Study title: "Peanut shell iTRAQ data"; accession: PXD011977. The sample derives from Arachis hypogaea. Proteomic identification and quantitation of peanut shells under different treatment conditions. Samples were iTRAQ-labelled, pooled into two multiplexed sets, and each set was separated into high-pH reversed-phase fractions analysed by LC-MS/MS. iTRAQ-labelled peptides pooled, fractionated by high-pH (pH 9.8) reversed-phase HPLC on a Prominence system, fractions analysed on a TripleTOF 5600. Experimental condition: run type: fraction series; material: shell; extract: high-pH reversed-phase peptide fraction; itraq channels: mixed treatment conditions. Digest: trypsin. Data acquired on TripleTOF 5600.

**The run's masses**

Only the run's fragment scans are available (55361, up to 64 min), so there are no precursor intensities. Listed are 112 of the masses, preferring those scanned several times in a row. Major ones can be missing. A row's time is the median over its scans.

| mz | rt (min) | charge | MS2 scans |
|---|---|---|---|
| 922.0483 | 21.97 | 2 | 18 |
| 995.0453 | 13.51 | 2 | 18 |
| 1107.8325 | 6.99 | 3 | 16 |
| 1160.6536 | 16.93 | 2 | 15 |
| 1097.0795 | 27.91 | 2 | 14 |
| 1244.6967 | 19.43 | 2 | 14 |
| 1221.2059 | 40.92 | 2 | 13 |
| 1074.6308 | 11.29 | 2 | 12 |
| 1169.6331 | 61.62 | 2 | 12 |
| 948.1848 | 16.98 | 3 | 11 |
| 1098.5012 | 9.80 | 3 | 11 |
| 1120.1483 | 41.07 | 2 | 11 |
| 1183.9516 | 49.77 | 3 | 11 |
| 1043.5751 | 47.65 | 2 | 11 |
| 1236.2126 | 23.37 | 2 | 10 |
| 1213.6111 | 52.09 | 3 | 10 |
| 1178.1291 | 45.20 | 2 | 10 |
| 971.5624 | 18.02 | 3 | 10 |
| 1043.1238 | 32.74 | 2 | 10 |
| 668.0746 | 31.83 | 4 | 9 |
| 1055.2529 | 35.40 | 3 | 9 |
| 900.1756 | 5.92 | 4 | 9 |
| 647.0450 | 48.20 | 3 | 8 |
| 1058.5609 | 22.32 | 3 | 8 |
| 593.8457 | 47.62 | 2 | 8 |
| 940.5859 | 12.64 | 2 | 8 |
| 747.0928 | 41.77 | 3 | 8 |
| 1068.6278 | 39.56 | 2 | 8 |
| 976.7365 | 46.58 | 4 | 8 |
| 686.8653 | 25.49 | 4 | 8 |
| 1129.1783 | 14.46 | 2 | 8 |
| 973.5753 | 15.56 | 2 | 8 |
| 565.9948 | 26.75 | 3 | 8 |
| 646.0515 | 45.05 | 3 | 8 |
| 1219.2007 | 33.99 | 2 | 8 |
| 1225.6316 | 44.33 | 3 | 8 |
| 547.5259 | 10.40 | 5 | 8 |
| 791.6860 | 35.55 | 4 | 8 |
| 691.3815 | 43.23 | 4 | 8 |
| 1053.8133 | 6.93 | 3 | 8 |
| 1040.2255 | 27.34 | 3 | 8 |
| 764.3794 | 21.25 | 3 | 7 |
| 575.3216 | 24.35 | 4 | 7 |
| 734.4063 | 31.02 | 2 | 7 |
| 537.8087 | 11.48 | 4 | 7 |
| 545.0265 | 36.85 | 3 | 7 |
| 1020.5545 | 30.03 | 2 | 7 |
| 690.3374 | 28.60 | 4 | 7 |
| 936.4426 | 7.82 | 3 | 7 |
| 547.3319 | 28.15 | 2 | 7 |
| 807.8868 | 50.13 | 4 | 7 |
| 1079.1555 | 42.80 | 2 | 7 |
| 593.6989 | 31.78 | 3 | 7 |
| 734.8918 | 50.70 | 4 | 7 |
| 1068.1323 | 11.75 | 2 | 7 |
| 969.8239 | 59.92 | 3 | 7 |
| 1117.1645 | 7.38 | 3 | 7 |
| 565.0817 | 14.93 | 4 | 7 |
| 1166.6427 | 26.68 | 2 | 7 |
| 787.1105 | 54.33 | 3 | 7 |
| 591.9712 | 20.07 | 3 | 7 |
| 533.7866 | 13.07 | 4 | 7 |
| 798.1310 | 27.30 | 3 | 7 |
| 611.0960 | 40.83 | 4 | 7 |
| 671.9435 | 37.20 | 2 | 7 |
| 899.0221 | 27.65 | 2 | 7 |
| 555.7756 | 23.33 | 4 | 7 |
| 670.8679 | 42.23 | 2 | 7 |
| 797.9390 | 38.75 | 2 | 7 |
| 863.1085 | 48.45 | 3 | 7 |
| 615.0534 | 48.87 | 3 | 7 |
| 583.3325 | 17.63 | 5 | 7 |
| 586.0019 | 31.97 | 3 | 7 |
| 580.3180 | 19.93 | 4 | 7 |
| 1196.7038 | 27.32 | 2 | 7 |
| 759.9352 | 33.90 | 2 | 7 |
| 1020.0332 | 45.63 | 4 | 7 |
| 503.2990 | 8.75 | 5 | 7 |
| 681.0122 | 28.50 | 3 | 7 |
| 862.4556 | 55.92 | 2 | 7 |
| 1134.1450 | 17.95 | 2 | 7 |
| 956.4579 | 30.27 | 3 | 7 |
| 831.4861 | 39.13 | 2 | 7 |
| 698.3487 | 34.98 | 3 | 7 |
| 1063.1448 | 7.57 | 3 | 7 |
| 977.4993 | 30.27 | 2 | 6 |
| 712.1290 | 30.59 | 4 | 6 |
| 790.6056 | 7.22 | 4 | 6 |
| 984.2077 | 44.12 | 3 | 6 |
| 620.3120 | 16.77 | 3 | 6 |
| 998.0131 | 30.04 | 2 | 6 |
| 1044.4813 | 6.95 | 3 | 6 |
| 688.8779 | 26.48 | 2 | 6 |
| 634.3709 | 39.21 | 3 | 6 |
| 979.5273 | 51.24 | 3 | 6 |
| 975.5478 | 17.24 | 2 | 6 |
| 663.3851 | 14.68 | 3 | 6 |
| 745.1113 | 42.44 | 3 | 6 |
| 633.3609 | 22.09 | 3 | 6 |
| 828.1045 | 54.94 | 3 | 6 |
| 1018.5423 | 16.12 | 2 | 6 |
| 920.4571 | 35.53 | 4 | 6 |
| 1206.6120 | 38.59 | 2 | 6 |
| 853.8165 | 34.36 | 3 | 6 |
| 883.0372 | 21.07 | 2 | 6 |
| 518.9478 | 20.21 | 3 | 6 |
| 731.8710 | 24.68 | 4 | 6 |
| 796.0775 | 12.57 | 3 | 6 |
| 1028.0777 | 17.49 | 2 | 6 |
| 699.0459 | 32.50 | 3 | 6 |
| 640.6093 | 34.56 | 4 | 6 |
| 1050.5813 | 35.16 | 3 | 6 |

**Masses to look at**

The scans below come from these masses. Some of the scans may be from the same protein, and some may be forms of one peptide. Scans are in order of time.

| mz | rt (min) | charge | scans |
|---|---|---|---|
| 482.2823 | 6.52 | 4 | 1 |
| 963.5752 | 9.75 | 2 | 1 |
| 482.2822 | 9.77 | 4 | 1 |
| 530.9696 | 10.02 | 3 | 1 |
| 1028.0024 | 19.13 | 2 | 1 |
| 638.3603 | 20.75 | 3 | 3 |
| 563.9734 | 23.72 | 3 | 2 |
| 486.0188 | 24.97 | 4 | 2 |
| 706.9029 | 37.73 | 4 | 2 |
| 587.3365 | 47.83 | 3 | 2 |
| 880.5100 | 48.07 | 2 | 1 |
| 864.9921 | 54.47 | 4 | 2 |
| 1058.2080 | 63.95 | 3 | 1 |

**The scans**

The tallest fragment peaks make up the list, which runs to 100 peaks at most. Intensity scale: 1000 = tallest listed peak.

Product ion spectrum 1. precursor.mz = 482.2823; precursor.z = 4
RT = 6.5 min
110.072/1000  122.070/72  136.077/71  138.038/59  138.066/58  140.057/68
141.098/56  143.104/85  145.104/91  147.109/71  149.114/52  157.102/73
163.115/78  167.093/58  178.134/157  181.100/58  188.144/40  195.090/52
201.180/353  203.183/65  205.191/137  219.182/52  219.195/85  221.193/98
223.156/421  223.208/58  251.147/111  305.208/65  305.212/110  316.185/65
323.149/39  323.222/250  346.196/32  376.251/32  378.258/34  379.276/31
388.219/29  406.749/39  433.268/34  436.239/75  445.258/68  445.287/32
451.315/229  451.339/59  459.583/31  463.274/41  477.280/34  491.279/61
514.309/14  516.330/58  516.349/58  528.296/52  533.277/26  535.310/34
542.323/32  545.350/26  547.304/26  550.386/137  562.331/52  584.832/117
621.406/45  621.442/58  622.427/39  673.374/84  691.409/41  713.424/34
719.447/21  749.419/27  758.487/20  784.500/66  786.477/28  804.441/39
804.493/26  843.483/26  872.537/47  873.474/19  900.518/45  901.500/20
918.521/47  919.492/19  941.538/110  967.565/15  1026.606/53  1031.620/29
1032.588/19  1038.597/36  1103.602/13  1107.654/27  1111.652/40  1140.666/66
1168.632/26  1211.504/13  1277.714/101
Sequences that fit: {"(+304.21)-HITGVELGGHAVK(+304.21)": "high, 99%"}
Peak identities:
* 451.32 = y1
* 550.39 = y2
* 758.49 = y4
* 872.54 = y6
* 713.42 = b4
* 406.75 = b5^2+
* 941.54 = b6
* 1111.65 = b8
* 584.83 = b9^2+
* 459.58 = b11^3+
* 110.07 = imm H
* 305.21 = tag ion

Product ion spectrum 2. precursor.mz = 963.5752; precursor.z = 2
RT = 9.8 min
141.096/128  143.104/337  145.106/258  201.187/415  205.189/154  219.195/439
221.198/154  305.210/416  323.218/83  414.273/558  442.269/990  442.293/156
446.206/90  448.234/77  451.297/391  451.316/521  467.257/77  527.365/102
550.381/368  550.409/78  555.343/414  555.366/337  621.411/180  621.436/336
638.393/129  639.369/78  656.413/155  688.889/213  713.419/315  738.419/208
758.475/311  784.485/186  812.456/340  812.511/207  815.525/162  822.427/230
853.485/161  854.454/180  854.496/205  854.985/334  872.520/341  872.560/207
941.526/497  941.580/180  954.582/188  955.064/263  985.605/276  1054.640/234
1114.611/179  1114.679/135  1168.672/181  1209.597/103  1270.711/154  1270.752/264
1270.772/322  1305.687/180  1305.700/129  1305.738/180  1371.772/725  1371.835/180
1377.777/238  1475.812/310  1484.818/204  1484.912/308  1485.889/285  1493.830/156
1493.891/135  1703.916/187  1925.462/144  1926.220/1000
The same neutral mass as scan 1, in a different charge state, but 3 min later. Recurring here: scan 1's b4, b6, y1, y2, y4 and y6.
Sequences that fit: {"(+304.21)-HITGVELGGHAVK(+304.21)": "high, 99%"}
Peak identities:
* 451.32 = y1
* 550.38 = y2
* 621.44 = y3
* 758.48 = y4
* 872.52 = y6
* 985.61 = y7
* 1270.75 = y10
* 1371.77 = y11
* 442.27 = b1
* 555.37 = b2
* 656.41 = b3
* 713.42 = b4
* 941.53 = b6
* 1054.64 = b7
* 1168.67 = b9
* 1305.74 = b10
* 688.89 = b11^2+
* 1475.81 = b12
* 738.42 = b12^2+
* 638.39 = b3-H2O
* 414.27 = a1
* 527.37 = a2
* 954.58 = prec-H2O^2+
* 955.06 = prec-NH3^2+
* 305.21 = tag ion

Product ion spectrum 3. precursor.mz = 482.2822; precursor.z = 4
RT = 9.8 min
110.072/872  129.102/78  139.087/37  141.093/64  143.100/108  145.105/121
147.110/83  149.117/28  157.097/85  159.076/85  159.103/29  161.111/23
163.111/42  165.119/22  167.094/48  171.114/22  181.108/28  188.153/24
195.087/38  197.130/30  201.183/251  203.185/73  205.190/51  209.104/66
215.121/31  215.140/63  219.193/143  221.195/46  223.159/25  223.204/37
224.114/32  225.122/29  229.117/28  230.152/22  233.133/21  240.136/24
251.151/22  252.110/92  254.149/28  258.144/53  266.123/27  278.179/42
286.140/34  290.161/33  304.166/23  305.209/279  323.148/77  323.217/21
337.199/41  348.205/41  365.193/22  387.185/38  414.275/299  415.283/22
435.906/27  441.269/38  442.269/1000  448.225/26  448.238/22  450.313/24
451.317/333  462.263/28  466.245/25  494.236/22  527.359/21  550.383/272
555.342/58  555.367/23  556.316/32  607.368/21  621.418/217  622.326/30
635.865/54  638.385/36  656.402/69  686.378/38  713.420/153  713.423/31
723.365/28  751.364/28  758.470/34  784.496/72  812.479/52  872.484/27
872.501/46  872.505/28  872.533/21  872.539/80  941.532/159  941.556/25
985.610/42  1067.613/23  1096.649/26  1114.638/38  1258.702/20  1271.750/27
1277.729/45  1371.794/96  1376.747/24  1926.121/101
Same precursor as scan 1, but 3 min later. Shared peaks include that scan's b4, b6, y1, y2, y4 and y6.
Sequences that fit: {"(+304.21)-HITGVELGGHAVK(+304.21)": "high, 99%"}
Peak identities:
* 451.32 = y1
* 550.38 = y2
* 621.42 = y3
* 758.47 = y4
* 872.53 = y6
* 985.61 = y7
* 1114.64 = y8
* 607.37 = y9^2+
* 635.87 = y10^2+
* 1371.79 = y11
* 442.27 = b1
* 555.37 = b2
* 278.18 = b2^2+
* 656.40 = b3
* 713.42 = b4
* 812.48 = b5
* 941.53 = b6
* 556.32 = b8^2+
* 435.91 = b10^3+
* 1376.75 = b11
* 1096.65 = y8-H2O
* 638.39 = b3-H2O
* 348.21 = b4-H2O^2+
* 462.26 = b6-H2O^2+
* 414.28 = a1
* 527.36 = a2
* 784.50 = a5
* 1926.12 = prec
* 129.10 = GV-CO internal
* 157.10 = GV internal
* 159.08 = TG internal
* 181.11 = HA-CO internal
* 195.09 = GH internal
* 209.10 = HA internal
* 215.14 = IT internal
* 229.12 = VE internal
* 258.14 = TGV internal
* 266.12 = GHA internal
* 286.14 = GVE internal
* 365.19 = LGGH internal
* 387.19 = TGVE internal
* 110.07 = imm H
* 305.21 = tag ion

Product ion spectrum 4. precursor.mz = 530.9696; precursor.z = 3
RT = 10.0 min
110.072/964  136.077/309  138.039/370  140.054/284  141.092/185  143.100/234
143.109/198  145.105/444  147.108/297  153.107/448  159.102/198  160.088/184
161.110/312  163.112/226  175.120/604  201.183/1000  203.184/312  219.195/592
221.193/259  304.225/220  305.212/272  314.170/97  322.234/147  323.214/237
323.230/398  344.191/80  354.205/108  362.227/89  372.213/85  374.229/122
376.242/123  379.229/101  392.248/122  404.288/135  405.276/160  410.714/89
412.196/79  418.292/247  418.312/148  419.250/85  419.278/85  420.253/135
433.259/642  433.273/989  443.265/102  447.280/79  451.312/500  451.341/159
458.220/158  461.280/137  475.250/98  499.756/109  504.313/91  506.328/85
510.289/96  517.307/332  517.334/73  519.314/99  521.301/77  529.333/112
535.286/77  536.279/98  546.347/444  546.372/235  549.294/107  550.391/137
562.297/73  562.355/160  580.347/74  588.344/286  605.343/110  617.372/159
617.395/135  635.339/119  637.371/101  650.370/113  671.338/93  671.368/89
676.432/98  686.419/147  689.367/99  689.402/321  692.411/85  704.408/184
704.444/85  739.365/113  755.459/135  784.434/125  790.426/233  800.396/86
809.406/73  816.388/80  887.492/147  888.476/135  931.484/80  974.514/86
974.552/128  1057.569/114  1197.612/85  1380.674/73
Sequences that fit: {"(+304.21)-QIASPTTAGATIR": "high, 99%"}
Peak identities:
* 175.12 = y1
* 517.31 = y5
* 588.34 = y6
* 689.40 = y7
* 790.43 = y8
* 887.49 = y9
* 974.51 = y10
* 433.27 = b1
* 546.35 = b2
* 617.40 = b3
* 443.27 = y4-NH3
* 529.33 = b2-NH3
* 686.42 = b4-H2O
* 1057.57 = b8-NH3
* 405.28 = a1
* 305.21 = tag ion

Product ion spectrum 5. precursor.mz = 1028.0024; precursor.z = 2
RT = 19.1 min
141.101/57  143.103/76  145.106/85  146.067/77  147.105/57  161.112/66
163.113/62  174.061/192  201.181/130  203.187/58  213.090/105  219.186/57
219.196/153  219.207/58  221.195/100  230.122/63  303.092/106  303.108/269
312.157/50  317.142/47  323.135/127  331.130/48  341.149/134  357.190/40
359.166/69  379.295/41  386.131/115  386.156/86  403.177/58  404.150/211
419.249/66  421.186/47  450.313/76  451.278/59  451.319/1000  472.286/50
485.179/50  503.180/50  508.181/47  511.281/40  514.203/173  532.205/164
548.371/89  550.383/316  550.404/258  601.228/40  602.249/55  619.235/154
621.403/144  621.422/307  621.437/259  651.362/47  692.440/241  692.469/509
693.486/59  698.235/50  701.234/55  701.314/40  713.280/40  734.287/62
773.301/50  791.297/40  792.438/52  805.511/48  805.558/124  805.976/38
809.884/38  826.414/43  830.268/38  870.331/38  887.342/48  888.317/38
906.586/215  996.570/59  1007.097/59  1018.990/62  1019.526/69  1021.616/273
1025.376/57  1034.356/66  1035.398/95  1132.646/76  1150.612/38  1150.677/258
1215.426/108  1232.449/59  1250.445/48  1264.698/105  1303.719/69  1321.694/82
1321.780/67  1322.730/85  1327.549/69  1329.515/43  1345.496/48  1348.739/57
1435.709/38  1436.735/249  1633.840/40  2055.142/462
Sequences that fit: {"(+42.01)-METQSDGNEDTIAAVK(+304.21)": "high, 99%"}
Peak identities:
* 451.32 = y1
* 550.38 = y2
* 621.42 = y3
* 692.47 = y4
* 805.56 = y5
* 906.59 = y6
* 1021.62 = y7
* 1150.68 = y8
* 1264.70 = y9
* 1436.74 = y11
* 826.41 = y13^2+
* 174.06 = b1
* 404.15 = b3
* 532.21 = b4
* 619.24 = b5
* 791.30 = b7
* 1034.36 = b9
* 1250.45 = b11
* 1132.65 = y8-H2O
* 1303.72 = y10-H2O
* 1633.84 = y13-H2O
* 386.13 = b3-H2O
* 514.20 = b4-H2O
* 601.23 = b5-H2O
* 888.32 = b8-NH3
* 1232.45 = b11-H2O
* 1345.50 = b12-H2O
* 1018.99 = prec-H2O^2+
* 317.14 = TQS internal

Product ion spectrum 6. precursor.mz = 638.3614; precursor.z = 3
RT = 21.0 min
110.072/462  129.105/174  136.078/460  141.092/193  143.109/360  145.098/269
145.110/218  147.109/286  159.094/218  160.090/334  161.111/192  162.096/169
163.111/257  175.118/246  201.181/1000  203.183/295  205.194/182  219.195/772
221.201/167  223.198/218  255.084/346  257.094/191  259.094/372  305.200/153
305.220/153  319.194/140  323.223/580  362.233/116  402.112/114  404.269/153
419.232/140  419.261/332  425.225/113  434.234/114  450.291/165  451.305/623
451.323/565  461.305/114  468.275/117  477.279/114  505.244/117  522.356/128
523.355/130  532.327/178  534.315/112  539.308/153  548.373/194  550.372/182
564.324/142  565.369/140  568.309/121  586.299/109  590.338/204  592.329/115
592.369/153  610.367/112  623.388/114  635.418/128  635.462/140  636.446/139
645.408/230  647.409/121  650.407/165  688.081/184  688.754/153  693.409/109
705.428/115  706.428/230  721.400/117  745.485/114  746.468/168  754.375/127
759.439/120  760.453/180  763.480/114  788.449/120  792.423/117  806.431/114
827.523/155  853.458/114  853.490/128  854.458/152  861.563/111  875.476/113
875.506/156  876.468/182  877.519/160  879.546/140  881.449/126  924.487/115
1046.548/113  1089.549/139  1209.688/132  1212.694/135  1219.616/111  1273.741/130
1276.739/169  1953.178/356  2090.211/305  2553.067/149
Sequences that fit: unidentified

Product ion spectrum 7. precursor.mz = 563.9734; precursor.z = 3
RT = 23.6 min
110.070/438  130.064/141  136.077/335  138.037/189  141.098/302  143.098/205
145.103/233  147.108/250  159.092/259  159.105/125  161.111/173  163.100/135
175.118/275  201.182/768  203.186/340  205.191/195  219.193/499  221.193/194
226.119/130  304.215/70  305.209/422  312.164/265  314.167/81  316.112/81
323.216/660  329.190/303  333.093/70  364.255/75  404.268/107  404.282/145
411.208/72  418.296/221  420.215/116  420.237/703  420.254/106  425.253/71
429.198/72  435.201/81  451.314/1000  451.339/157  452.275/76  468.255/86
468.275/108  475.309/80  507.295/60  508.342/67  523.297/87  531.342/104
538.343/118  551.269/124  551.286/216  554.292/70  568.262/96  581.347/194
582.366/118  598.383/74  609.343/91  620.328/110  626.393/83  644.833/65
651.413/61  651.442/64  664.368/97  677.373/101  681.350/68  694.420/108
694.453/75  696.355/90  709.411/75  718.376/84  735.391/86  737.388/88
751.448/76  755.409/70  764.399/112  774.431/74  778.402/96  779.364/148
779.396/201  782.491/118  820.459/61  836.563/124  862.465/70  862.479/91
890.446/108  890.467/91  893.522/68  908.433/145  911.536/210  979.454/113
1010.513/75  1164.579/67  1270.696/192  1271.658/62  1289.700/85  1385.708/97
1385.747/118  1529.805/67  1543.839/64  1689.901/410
Sequences that fit: {"(+304.21)-DMLDEALLRPGR": "high, 99%"}
Peak identities:
* 175.12 = y1
* 329.19 = y3
* 598.38 = y5
* 782.49 = y7
* 911.54 = y8
* 1270.70 = y11
* 420.24 = b1
* 551.29 = b2
* 664.37 = b3
* 779.40 = b4
* 908.43 = b5
* 979.45 = b6
* 312.16 = y3-NH3
* 468.28 = y4-NH3
* 581.35 = y5-NH3
* 893.52 = y8-H2O
* 316.11 = DEA internal
* 429.20 = LDEA internal
* 305.21 = tag ion

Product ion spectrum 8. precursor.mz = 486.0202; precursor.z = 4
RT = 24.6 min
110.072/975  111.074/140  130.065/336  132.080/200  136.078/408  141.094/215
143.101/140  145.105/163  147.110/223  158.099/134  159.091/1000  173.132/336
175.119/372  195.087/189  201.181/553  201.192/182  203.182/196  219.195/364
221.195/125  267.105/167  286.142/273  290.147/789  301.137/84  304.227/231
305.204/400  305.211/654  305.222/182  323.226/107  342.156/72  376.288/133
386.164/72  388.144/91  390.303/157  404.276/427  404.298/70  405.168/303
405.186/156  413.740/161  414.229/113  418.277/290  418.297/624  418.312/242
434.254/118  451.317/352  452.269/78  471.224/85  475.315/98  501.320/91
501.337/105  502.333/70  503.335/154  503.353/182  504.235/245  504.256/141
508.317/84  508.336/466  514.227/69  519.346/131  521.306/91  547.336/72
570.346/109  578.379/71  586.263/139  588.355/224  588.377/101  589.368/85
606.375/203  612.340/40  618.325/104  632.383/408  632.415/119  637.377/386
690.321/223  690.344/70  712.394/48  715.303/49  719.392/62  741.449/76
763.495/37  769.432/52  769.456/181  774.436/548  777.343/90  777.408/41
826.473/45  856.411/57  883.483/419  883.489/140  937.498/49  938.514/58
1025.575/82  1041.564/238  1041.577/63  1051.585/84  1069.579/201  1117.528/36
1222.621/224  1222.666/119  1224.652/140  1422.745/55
Sequences that fit: {"(+304.21)-LTSLGDLYHEGK(+304.21)": "high, 99%"}
Peak identities:
* 451.32 = y1
* 508.34 = y2
* 637.38 = y3
* 774.44 = y4
* 937.50 = y5
* 1222.62 = y8
* 1422.75 = y10
* 418.30 = b1
* 519.35 = b2
* 606.38 = b3
* 501.34 = b2-H2O
* 588.36 = b3-H2O
* 390.30 = a1
* 578.38 = a3
* 110.07 = imm H
* 136.08 = imm Y
* 305.21 = tag ion
* 111.07 = imm H isotope
Probably co-isolated: (+304.21)-VVEHGGWPSWVDDR, 4+, precursor 486.49. Ions: y1 175.12, y3 405.17, y4 504.24, y5 690.32, y6 777.34, b6 883.49

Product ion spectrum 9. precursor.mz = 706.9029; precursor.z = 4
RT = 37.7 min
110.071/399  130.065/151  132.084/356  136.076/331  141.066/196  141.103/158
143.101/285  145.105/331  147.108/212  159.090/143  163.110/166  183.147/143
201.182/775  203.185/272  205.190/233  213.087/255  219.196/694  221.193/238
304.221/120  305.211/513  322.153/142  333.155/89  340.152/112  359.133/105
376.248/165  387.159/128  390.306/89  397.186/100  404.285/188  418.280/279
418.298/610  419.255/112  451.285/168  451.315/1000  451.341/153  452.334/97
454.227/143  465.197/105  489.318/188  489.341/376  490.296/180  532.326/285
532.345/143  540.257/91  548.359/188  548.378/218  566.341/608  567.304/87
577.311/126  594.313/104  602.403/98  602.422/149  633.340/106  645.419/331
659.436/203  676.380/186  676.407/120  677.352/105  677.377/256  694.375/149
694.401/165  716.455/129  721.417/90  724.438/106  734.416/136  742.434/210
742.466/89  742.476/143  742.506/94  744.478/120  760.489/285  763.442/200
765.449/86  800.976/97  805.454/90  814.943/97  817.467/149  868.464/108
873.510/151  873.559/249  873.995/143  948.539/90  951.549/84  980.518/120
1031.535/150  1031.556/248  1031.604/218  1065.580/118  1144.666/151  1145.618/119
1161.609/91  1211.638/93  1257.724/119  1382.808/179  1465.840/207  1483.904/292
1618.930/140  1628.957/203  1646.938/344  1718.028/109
Sequences that fit: {"(+304.21)-IAP(+15.99)GTLLGTTHTYVVGTGAQDK(+304.21)": "medium, 65%"}
Peak identities:
* 451.32 = y1
* 566.34 = y2
* 694.40 = y3
* 765.45 = y4
* 980.52 = y7
* 418.30 = b1
* 489.34 = b2
* 1144.67 = b9
* 1382.81 = b11
* 742.43 = b12^2+
* 1646.94 = b13
* 873.51 = b14^2+
* 951.55 = b16^2+
* 676.38 = y3-H2O
* 677.38 = y3-NH3
* 805.45 = y5-NH3
* 1465.84 = b12-H2O
* 814.94 = b13-H2O^2+
* 390.31 = a1
* 1618.93 = a13
* 397.19 = GTTH internal
* 110.07 = imm H
* 136.08 = imm Y

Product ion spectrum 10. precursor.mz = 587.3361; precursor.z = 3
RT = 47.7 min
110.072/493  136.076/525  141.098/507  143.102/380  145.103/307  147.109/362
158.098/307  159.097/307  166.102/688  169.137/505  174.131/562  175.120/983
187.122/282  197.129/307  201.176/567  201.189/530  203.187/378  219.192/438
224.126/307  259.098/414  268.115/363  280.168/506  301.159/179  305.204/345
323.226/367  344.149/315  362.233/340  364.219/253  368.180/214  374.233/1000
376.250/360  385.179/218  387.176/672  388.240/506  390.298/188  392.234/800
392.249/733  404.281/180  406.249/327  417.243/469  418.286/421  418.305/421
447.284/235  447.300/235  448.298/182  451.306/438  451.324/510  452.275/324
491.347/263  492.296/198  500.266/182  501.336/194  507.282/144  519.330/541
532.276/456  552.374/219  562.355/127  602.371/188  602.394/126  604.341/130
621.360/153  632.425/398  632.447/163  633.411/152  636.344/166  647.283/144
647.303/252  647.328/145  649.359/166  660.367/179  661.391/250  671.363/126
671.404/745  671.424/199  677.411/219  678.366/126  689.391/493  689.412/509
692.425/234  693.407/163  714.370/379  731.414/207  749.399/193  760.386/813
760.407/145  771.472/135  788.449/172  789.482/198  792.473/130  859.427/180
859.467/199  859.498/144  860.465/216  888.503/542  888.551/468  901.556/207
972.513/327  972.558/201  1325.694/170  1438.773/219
Sequences that fit: {"(+304.21)-SPLSVIVLDDIER": "high, 99%"}
Peak identities:
* 175.12 = y1
* 417.24 = y3
* 532.28 = y4
* 647.30 = y5
* 760.39 = y6
* 859.47 = y7
* 392.25 = b1
* 602.37 = b3
* 689.41 = b4
* 901.56 = b6
* 671.40 = b4-H2O
* 860.47 = y7 isotope

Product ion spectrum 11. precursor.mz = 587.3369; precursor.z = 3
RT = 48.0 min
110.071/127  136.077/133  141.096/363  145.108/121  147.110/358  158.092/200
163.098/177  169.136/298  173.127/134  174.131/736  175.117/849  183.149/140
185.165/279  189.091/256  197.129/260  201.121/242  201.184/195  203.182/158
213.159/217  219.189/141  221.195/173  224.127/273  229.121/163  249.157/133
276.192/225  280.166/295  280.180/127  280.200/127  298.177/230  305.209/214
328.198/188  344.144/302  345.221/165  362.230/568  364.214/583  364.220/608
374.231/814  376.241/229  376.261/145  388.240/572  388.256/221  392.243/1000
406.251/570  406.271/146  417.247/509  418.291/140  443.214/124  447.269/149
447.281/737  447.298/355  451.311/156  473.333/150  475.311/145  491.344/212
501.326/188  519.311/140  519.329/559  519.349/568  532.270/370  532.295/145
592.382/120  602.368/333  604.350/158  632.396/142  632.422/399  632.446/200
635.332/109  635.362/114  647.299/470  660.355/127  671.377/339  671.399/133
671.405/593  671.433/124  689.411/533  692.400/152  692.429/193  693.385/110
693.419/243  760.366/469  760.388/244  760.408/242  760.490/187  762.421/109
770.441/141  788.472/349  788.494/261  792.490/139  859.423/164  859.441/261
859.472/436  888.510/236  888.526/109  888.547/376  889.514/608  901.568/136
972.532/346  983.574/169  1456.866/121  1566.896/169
Same precursor as scan 10 and at about the same time. Recurring here: scan 10's b1, b4, b6, y1, y3, y4, y5 and y6.
Sequences that fit: {"(+304.21)-SPLSVIVLDDIER": "high, 99%"}
Peak identities:
* 175.12 = y1
* 417.25 = y3
* 532.27 = y4
* 647.30 = y5
* 760.39 = y6
* 859.44 = y7
* 972.53 = y8
* 392.24 = b1
* 689.41 = b4
* 788.47 = b5
* 901.57 = b6
* 1456.87 = b11
* 158.09 = y1-NH3
* 671.41 = b4-H2O
* 280.17 = PLS-H2O internal
* 298.18 = PLS internal
* 344.14 = LDD internal
* 443.21 = VLDD internal
* 305.21 = tag ion

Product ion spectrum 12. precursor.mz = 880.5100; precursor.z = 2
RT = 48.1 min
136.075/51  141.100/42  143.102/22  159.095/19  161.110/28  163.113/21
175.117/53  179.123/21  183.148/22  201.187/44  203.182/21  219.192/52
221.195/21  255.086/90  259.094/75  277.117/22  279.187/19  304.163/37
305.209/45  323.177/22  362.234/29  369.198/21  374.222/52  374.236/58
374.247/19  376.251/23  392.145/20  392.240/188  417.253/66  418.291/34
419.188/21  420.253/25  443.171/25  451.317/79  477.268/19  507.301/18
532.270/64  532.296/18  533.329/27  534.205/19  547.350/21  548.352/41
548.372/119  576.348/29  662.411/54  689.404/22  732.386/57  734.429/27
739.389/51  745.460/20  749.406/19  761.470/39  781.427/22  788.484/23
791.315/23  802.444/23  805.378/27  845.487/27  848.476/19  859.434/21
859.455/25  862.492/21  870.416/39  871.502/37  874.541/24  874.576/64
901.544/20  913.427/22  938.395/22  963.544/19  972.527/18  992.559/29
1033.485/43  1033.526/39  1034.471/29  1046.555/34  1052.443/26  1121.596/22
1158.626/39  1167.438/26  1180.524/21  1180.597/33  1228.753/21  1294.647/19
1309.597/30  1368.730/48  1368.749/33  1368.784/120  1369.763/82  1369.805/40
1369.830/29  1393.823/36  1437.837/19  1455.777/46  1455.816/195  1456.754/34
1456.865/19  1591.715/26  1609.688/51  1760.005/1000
The same neutral mass as scan 11, at another charge and at about the same time. The peaks in common include scan 11's b4, b5, b11, y1, y3, y4, y7 and y8.
Sequences that fit: {"(+304.21)-SPLSVIVLDDIER": "high, 99%"}
Peak identities:
* 175.12 = y1
* 304.16 = y2
* 417.25 = y3
* 532.27 = y4
* 859.46 = y7
* 972.53 = y8
* 1158.63 = y10
* 1368.78 = y12
* 392.24 = b1
* 689.40 = b4
* 788.48 = b5
* 1228.75 = b9
* 1456.87 = b11
* 871.50 = prec-H2O^2+
* 1760.01 = prec

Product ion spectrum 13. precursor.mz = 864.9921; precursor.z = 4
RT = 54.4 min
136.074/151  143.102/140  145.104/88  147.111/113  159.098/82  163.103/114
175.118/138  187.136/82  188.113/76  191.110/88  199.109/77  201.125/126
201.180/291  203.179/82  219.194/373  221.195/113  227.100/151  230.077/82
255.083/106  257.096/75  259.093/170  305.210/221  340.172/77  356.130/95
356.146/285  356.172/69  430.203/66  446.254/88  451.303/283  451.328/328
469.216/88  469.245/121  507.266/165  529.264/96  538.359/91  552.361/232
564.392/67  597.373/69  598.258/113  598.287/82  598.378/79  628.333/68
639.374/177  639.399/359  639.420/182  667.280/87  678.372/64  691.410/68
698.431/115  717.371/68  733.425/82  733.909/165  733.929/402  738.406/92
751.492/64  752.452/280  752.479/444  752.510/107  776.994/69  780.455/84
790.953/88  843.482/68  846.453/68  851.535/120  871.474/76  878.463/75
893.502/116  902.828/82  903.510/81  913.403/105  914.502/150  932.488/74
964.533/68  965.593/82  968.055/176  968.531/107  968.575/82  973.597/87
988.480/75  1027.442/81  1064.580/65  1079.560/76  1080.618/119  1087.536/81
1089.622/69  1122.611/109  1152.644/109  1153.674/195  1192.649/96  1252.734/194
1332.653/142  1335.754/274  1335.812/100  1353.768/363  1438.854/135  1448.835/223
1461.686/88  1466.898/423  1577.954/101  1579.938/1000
Sequences that fit: {"(+304.21)-SDK(+304.21)VDVTLLPEELESLDNVLSTK(+304.21)": "high, 99%"}
Peak identities:
* 552.36 = y2
* 639.40 = y3
* 752.48 = y4
* 851.54 = y5
* 965.59 = y6
* 1080.62 = y7
* 1152.64 = y18^2+
* 507.27 = b2
* 1153.67 = b5
* 1252.73 = b6
* 1353.77 = b7
* 733.93 = b8^2+
* 1579.94 = b9
* 903.51 = b11^2+
* 968.06 = b12^2+
* 1335.75 = b7-H2O
* 1448.84 = b8-H2O
* 356.15 = PEE internal
* 305.21 = tag ion

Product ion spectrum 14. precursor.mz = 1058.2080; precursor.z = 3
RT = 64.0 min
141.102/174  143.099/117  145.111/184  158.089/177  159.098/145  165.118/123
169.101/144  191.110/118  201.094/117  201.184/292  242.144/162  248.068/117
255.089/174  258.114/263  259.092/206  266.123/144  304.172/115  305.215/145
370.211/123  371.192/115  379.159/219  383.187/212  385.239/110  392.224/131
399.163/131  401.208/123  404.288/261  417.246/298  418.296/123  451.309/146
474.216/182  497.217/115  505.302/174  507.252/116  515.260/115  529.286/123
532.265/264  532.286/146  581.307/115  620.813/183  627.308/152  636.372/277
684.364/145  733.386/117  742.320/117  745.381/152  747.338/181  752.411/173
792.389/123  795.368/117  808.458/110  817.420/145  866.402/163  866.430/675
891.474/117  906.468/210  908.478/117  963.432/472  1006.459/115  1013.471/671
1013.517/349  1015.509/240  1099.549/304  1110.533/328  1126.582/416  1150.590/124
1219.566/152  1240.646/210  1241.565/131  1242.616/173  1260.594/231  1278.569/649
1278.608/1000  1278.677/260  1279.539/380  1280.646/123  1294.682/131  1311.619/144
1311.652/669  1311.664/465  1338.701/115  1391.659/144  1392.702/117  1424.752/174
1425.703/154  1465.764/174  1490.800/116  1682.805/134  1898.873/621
Sequences that fit: {"(+304.21)-VTMDDFLNALQEVIPAFGASTDDLER picked at isotope +1": "fairly high, 85%", "(+304.21)-VTMDDFLNALQ(+0.98)EVIPAFGASTDDLER": "very low, 5%"}
Deamidation and a 13C precursor both add about 1 Da.
Peak identities, assuming the first:
* 417.25 = y3
* 532.27 = y4
* 963.43 = y9
* 1278.61 = y12
* 1391.66 = y13
* 404.29 = b1
* 636.37 = b3
* 866.43 = b5
* 1013.47 = b6
* 1126.58 = b7
* 1311.65 = b9
* 1424.75 = b10
* 158.09 = y1-NH3
* 1260.59 = y12-H2O
* 733.39 = b4-H2O
* 371.19 = LQE internal
* 305.22 = tag ion

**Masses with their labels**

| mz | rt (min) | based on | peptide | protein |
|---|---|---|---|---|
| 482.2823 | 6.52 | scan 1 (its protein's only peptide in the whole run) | (+304.21)-HITGVELGGHAVK(+304.21) | Peptidase C1A papain C-terminal domain-containing protein (A0A445CN03) (rests on one peptide) |
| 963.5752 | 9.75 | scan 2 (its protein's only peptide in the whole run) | (+304.21)-HITGVELGGHAVK(+304.21) | Peptidase C1A papain C-terminal domain-containing protein (A0A445CN03) (rests on one peptide) |
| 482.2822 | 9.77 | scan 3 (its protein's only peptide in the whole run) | (+304.21)-HITGVELGGHAVK(+304.21) | Peptidase C1A papain C-terminal domain-containing protein (A0A445CN03) (rests on one peptide) |
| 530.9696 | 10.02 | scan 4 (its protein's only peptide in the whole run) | (+304.21)-QIASPTTAGATIR | Peroxidase (A0A444YTT6) (rests on one peptide) |
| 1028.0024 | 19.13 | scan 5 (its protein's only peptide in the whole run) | (+42.01)-METQSDGNEDTIAAVK(+304.21) | N6-adenosine-methyltransferase MT-A70-like (A0A445AC71) (rests on one peptide) |
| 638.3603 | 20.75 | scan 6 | unassigned | - |
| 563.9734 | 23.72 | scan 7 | (+304.21)-DMLDEALLRPGR | Vesicle-fusing ATPase (A0A444ZWR3) |
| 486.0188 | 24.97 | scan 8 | (+304.21)-LTSLGDLYHEGK(+304.21) | PSP proline-rich domain-containing protein (A0A444WYE0) |
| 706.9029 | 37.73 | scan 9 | (+304.21)-IAP(+15.99)GTLLGTTHTYVVGTGAQDK(+304.21) (uncertain) | PSP proline-rich domain-containing protein (A0A444WYE0), if the peptide is right |
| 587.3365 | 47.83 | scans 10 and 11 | (+304.21)-SPLSVIVLDDIER | Vesicle-fusing ATPase (A0A444ZWR3) |
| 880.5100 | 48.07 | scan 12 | (+304.21)-SPLSVIVLDDIER | Vesicle-fusing ATPase (A0A444ZWR3) |
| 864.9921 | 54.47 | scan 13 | (+304.21)-SDK(+304.21)VDVTLLPEELESLDNVLSTK(+304.21) | PSP proline-rich domain-containing protein (A0A444WYE0) |
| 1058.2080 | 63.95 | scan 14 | (+304.21)-VTMDDFLNALQEVIPAFGASTDDLER picked at isotope +1 | Vesicle-fusing ATPase (A0A444ZWR3) |

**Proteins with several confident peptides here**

- Scans 7, 10, 11, 12 and 14: 3 peptides of Vesicle-fusing ATPase (Ahy_B03g063224, A0A444ZWR3). These scans cover residues 383-394, 479-504 and 598-610 of its 748 residues.
- Scans 8 and 13: 2 peptides of PSP proline-rich domain-containing protein (Ahy_B10g101019, A0A444WYE0). These scans cover residues 253-264 and 481-503 of its 1058 residues. Scan 9 may belong here too.